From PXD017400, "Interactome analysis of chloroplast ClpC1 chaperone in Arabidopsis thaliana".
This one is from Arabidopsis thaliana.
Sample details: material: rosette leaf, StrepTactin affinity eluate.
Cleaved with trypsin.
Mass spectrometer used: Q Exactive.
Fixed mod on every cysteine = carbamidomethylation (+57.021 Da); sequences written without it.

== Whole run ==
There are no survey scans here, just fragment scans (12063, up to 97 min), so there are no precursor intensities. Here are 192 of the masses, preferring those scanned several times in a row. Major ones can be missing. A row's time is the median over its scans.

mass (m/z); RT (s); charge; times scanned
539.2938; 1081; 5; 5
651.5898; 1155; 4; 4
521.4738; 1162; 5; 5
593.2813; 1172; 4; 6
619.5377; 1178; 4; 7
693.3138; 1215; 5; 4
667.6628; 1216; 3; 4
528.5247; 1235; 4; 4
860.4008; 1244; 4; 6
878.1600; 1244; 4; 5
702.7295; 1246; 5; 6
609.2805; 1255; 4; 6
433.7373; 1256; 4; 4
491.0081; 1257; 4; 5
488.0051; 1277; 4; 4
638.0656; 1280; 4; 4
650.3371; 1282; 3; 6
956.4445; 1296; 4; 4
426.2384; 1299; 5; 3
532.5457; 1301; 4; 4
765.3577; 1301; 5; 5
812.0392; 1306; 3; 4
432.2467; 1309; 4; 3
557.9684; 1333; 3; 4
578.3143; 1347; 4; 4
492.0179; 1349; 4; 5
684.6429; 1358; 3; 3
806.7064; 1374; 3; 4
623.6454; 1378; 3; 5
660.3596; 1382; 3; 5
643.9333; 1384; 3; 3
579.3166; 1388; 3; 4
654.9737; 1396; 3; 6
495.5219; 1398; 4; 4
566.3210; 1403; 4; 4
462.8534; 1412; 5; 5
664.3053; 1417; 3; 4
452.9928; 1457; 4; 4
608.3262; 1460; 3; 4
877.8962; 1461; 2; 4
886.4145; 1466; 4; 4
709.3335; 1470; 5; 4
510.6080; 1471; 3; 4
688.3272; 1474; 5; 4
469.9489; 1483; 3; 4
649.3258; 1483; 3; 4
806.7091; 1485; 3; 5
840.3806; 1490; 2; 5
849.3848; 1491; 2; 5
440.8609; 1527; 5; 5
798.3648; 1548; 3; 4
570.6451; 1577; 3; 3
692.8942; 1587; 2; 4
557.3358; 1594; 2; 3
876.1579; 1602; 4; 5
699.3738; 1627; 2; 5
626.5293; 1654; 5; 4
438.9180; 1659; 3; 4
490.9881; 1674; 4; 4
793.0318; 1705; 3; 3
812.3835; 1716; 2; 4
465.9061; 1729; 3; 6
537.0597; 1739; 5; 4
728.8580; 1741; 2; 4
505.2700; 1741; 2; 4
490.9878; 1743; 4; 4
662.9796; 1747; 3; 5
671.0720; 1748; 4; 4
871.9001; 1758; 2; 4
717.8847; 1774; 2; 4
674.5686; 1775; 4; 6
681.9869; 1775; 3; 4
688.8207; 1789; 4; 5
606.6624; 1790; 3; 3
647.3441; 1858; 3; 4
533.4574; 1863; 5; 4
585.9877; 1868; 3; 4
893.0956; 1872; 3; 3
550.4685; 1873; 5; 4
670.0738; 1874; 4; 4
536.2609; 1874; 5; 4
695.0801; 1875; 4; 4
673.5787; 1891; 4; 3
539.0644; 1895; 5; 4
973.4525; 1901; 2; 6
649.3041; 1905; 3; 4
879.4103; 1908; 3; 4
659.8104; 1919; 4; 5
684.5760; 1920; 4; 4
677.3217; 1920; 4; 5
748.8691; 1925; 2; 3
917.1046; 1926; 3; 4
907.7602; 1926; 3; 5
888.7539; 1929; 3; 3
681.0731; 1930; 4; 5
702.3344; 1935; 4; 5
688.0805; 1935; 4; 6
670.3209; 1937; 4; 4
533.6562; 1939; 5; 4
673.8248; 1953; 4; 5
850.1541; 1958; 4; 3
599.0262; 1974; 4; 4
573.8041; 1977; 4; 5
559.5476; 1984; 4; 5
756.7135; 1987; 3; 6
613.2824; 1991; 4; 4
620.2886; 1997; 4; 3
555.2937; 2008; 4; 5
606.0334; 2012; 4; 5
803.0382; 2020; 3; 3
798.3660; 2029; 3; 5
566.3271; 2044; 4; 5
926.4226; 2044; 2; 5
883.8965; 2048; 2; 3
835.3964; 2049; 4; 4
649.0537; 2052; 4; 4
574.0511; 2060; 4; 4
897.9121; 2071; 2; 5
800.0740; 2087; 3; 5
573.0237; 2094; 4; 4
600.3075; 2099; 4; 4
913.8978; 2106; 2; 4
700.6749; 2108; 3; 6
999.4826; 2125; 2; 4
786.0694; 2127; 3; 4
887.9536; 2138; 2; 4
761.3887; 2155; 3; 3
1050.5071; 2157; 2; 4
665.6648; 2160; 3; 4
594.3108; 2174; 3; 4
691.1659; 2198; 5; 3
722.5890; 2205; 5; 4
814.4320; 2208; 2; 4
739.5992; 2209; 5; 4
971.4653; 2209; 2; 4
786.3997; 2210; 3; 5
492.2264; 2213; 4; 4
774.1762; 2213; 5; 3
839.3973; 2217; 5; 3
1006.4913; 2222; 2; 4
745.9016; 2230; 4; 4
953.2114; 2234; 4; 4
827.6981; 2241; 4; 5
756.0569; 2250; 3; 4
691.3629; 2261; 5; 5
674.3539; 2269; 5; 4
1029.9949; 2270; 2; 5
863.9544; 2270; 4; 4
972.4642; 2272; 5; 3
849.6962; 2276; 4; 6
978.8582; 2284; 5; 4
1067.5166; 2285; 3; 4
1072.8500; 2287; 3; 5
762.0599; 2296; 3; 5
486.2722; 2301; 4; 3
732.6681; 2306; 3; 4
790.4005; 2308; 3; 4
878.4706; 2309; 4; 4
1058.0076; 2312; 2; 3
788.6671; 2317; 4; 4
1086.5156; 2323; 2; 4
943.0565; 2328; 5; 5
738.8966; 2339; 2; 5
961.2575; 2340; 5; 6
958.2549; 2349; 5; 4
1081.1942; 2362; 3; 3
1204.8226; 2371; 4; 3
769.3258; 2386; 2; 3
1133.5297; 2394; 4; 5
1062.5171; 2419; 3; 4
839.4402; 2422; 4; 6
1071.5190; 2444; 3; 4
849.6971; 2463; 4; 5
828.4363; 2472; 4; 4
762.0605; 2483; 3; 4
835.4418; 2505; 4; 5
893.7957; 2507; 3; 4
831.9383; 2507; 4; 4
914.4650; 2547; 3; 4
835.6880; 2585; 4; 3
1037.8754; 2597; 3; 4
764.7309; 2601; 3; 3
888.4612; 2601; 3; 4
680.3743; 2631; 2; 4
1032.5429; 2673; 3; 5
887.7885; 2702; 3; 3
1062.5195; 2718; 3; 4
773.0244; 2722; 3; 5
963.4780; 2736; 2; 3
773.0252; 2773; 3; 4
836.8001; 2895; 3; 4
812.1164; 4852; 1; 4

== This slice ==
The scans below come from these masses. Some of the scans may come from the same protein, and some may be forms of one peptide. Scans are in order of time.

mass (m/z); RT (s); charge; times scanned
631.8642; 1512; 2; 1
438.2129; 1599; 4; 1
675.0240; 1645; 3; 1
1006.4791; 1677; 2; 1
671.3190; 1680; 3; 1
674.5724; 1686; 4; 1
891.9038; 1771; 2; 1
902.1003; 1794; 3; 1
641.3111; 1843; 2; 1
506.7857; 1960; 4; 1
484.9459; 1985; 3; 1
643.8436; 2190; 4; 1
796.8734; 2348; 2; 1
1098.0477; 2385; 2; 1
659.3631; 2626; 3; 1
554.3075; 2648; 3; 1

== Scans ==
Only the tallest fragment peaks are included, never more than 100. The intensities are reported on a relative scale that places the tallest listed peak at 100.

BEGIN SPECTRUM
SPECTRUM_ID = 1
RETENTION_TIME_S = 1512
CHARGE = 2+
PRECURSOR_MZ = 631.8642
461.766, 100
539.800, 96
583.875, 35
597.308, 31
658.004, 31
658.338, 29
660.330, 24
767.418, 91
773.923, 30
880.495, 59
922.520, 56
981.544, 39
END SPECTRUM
Matches:
#1 LAPTIGIAVDHR - fairly high, 90%
Ions assigned: y10(2+) 539.800, y5 597.308, y7 767.418, y8 880.495, y9 981.544

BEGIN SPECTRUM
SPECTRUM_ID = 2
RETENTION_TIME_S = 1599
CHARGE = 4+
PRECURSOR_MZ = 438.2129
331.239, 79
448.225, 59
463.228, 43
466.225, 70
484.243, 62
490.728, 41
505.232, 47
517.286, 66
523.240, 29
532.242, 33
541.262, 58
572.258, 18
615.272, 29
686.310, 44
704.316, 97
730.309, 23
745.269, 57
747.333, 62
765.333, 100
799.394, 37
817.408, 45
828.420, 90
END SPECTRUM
Matches:
#1 EKYETNPALYGELAK with an aluminium ion in place of three protons (+23.958 Da); the site is not settled - low, 40%
Ions assigned: y3 331.239, y4-H2O 466.225, y4 484.243, y5-H2O 523.240, b4-H2O 532.242, y5 541.262, y6-H2O 686.310, y6 704.316, b6-H2O 747.333, b6 765.333, y7-H2O 799.394, y7 817.408

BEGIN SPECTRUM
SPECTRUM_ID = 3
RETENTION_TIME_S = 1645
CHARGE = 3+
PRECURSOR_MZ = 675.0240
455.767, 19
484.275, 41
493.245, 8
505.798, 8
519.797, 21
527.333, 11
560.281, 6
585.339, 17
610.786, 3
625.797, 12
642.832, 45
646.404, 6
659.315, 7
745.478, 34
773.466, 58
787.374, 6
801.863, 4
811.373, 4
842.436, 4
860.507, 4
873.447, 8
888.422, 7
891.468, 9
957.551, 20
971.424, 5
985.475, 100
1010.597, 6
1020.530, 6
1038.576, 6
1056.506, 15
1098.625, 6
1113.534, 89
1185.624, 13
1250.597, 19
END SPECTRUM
Matches:
#1 RGTIVFVHGAPTQSFSYR - fairly high, 90%
Ions assigned: b8(2+) 455.767, b9(2+) 484.275, y8(2+) 493.245, b10(2+) 519.797, b5 527.333, y11(2+) 625.797, y5 659.315, a7 745.478, b7 773.466, y6 787.374, y7 888.422, y8 985.475, a10 1010.597, b10 1038.576, y9 1056.506, y10 1113.534, y11 1250.597

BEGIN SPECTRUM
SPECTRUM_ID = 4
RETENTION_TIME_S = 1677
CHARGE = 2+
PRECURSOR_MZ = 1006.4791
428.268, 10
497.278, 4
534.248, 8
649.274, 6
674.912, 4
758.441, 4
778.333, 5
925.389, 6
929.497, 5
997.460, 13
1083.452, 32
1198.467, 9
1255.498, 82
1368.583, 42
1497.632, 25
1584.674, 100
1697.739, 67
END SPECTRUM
Matches:
#1 SKVISELGDSAFEDQCGR[Methyl] - medium, 70%
#2 SKVISELGDSAFED[Methyl]QCGR - very low, 15%
Localization is not certain.
Ions assigned (first sequence): y4 534.248, y5 649.274, y7 925.389, b9 929.497, parent-H2O(2+) 997.460, y9 1083.452, y10 1198.467, y11 1255.498, y12 1368.583, y13 1497.632, y14 1584.674, y15 1697.739

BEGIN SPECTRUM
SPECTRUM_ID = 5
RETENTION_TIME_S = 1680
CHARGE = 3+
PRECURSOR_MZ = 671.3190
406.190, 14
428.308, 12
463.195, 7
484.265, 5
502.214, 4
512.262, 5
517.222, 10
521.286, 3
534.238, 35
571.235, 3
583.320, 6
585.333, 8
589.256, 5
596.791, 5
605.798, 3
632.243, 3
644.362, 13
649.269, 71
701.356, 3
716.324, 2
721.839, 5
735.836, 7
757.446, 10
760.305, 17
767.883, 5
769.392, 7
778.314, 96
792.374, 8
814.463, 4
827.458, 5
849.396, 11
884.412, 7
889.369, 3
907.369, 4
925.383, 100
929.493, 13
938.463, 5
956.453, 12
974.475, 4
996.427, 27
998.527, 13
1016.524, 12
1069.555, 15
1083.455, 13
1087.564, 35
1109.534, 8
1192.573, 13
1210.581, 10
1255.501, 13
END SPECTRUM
Matches:
#1 SKVISELGDSAFEDQCGR[Methyl] - fairly high, 85%
Ions assigned: y3 406.190, y7(2+) 463.195, y4-NH3 517.222, y5-NH3 632.243, b6 644.362, y5 649.269, b7 757.446, y6-H2O 760.305, y6 778.314, b8 814.463, y7-H2O 907.369, y7 925.383, b9 929.493, y8 996.427, b10 1016.524, b11-H2O 1069.555, y9 1083.455, b11 1087.564, y11 1255.501

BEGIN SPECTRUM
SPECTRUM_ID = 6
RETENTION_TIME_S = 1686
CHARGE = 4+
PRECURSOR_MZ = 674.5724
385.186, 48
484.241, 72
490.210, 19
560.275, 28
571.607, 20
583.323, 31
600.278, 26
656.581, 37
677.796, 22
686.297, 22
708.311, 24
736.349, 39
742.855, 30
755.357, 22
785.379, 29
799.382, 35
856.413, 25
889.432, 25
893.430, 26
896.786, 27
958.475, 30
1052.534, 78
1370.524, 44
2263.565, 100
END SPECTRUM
Matches: none found

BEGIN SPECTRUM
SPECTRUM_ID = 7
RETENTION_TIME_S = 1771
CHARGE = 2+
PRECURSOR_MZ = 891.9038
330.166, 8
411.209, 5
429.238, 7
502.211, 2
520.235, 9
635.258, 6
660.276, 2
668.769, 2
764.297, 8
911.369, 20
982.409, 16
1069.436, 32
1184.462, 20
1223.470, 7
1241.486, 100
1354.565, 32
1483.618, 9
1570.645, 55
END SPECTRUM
Matches:
#1 VISELGDSAFEDQCGR - high, 99%
Ions assigned: int. ISE 330.166, b4 429.238, y4 520.235, y5 635.258, y6 764.297, y7 911.369, y8 982.409, y9 1069.436, y10 1184.462, y11-H2O 1223.470, y11 1241.486, y12 1354.565, y13 1483.618, y14 1570.645

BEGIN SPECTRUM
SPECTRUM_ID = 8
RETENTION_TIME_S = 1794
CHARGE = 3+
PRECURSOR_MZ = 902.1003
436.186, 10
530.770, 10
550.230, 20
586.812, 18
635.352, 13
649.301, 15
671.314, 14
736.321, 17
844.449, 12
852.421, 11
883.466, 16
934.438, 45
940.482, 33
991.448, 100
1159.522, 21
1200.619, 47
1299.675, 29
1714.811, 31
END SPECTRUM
Matches: none found

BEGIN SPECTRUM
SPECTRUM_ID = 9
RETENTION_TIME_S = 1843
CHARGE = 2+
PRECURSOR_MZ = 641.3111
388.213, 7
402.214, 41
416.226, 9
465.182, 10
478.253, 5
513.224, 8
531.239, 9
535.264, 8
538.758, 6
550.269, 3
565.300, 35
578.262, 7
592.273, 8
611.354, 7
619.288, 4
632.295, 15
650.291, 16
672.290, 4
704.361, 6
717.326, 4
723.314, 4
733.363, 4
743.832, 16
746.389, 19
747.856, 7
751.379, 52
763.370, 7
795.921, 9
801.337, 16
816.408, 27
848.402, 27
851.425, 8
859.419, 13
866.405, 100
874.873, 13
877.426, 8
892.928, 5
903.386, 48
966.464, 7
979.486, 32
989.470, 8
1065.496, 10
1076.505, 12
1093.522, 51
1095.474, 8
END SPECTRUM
Matches:
#1 STNLDWYKGPT - high, 99%
Ions assigned: b5-H2O 513.224, b5 531.239, int. WYKG 535.264, y9-NH3(2+) 538.758, y5 565.300, int. LDWY 578.262, parent-H2O(2+) 632.295, b6 717.326, y6-H2O 733.363, y6 751.379, y7-H2O 848.402, y7 866.405, y8 979.486, b9 1065.496, y9-NH3 1076.505, y9 1093.522

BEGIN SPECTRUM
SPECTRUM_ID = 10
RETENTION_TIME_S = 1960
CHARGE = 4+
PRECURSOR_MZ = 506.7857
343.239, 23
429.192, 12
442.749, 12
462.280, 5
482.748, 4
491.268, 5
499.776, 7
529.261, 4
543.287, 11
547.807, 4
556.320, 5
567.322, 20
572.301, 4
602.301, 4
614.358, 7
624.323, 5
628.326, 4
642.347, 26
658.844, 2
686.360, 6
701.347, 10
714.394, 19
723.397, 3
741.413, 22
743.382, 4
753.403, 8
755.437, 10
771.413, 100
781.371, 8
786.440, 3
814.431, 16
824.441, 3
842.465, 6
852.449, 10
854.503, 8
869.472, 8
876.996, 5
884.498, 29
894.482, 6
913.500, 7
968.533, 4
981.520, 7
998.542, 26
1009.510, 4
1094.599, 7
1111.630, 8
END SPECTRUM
Matches:
#1 ATVDGKELVLNLGFSHPVK - high, 99%
Ions assigned: y3 343.239, int. GFSH 429.192, y8(2+) 442.749, y4-H2O 462.280, y9-NH3(2+) 491.268, y9(2+) 499.776, y10-NH3(2+) 547.807, y10(2+) 556.320, y5 567.322, b6 572.301, b7 701.347, y6 714.394, y7-H2O 753.403, y7 771.413, a8 786.440, b8 814.431, y16(2+) 876.996, y8 884.498, b9 913.500, y18-NH3(2+) 968.533, y9-NH3 981.520, y9 998.542, y10-NH3 1094.599, y10 1111.630

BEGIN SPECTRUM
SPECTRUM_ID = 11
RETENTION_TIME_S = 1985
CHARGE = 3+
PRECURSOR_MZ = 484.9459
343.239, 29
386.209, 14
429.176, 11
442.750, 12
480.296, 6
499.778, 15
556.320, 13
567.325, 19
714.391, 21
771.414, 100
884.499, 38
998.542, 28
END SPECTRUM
Against scan 10, the neutral mass is about 571.30 Da lighter. The peaks in common include that scan's y5, y6, y7, y8, y8(2+), y9, y9(2+) and y10(2+).
Matches:
#1 ELVLNLGFSHPVK - high, 99%
Ions assigned: y3 343.239, y7(2+) 386.209, y8(2+) 442.750, y4 480.296, y9(2+) 499.778, y10(2+) 556.320, y5 567.325, y6 714.391, y7 771.414, y8 884.499, y9 998.542

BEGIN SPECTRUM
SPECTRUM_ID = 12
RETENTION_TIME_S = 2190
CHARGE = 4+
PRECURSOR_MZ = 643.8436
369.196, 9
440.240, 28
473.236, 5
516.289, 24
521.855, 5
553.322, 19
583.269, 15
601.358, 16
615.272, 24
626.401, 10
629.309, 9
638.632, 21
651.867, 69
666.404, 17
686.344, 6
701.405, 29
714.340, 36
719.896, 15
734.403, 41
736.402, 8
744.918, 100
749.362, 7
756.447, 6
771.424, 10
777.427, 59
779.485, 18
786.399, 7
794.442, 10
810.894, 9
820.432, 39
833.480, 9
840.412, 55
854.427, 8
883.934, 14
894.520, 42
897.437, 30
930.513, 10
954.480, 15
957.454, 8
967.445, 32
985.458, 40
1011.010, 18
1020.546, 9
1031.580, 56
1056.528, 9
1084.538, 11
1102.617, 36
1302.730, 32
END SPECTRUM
Matches:
#1 [Acetyl]-AEESRVPSSVSVTVAHDLLLAGHR - high, 99%
Ions assigned: y3 369.196, y4 440.240, y9(2+) 516.289, y5 553.322, b5 615.272, y12(2+) 651.867, y6 666.404, b13(2+) 686.344, y13(2+) 701.405, b6 714.340, y21(3+) 734.403, y14-NH3(2+) 736.402, y14(2+) 744.918, y22(3+) 777.427, y7 779.485, y15(2+) 794.442, y23(3+) 820.432, y8 894.520, b17(2+) 897.437, b9-H2O 967.445, b9 985.458, y9 1031.580, a10 1056.528, b10 1084.538, y10 1102.617, y12 1302.730

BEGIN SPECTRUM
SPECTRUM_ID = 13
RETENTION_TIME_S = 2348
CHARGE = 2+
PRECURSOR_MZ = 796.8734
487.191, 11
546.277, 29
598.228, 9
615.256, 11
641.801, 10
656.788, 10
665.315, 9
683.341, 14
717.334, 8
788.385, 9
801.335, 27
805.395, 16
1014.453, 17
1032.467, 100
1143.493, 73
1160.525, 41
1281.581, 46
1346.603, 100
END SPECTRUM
Matches:
#1 FVWQSFDHPTDTL - fairly high, 90%
Ions assigned: y5 546.277, y6 683.341, y9-H2O 1014.453, y9 1032.467, y10-NH3 1143.493, y10 1160.525, y11 1346.603

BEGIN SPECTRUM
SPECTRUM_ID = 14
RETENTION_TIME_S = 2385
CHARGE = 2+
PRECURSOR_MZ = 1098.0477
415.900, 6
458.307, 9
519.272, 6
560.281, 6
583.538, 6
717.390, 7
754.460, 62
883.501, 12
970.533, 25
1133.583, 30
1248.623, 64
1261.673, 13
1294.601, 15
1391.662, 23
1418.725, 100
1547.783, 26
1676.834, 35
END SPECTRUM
Matches:
#1 YLLEEEGLDYSEPQAGLLR - high, 99%
Ions assigned: y4 458.307, b4 519.272, y7 754.460, y8 883.501, y9 970.533, y10 1133.583, y11 1248.623, b11-H2O 1294.601, y13 1418.725, y14 1547.783, y15 1676.834

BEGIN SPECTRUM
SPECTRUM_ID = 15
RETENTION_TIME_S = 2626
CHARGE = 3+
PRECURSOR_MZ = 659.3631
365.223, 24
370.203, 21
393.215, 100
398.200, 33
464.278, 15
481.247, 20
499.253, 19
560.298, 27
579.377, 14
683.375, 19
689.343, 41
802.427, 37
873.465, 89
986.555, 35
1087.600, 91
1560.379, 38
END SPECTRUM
Matches:
#1 [Gln->pyro-Glu]-QPIAVPSNVTIALEGQDLK - fairly high, 90%
Ions assigned: b4 393.215, int. VPSN 398.200, int. PSNVT 499.253, y5 560.298, y6 689.343, y7 802.427, y8 873.465, y9 986.555, y10 1087.600

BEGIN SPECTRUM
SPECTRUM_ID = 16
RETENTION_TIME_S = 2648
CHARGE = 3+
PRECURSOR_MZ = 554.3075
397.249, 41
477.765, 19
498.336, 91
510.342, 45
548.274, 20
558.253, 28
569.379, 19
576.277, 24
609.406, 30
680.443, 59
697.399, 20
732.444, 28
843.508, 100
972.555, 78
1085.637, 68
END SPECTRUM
Matches:
#1 YGGVGAAIEYAVLHLK - fairly high, 90%
Ions assigned: y3 397.249, y8-H2O(2+) 477.765, y4 510.342, b7 576.277, y5 609.406, y6 680.443, y7 843.508, y8 972.555, y9 1085.637

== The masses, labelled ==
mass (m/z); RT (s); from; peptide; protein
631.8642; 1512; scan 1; LAPTIGIAVDHR; RPL13B
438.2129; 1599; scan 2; EKYETNPALYGELAK and an aluminium ion in place of three protons (+23.958 Da), position not fixed by the fragments (only a guess); BCA1 (or a close relative), if the peptide is right
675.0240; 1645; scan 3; RGTIVFVHGAPTQSFSYR; hypothetical protein (A0A178W824)
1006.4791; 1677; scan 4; SKVISELGDSAFEDQCGR[Methyl] (site uncertain); BCA1
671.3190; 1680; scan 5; SKVISELGDSAFEDQCGR[Methyl]; BCA1
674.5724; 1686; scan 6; unassigned; -
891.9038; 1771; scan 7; VISELGDSAFEDQCGR; BCA1
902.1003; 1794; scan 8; unassigned; -
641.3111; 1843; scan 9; STNLDWYKGPT; A1
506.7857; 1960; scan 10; ATVDGKELVLNLGFSHPVK; RPL6
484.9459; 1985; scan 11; ELVLNLGFSHPVK; RPL6
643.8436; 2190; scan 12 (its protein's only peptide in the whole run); [Acetyl]-AEESRVPSSVSVTVAHDLLLAGHR; STR16 (rests on one peptide)
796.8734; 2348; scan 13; FVWQSFDHPTDTL; At1g78820 (or a close relative)
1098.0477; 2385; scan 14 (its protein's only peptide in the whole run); YLLEEEGLDYSEPQAGLLR; CID7 (rests on one peptide)
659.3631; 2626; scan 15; [Gln->pyro-Glu]-QPIAVPSNVTIALEGQDLK; RPL6
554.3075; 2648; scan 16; YGGVGAAIEYAVLHLK; BCA1

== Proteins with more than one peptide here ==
- Scans 4, 5, 7 and 16: 3 peptides of Beta carbonic anhydrase 1, chloroplastic (BCA1, P27140). These scans cover residues 203-218 and 262-279 of its 347 residues. Scan 2 may belong here too.
- Scans 10, 11 and 15: 3 peptides of Large ribosomal subunit protein uL6c (RPL6, O23049). These scans cover residues 49-67 and 139-157 of its 223 residues.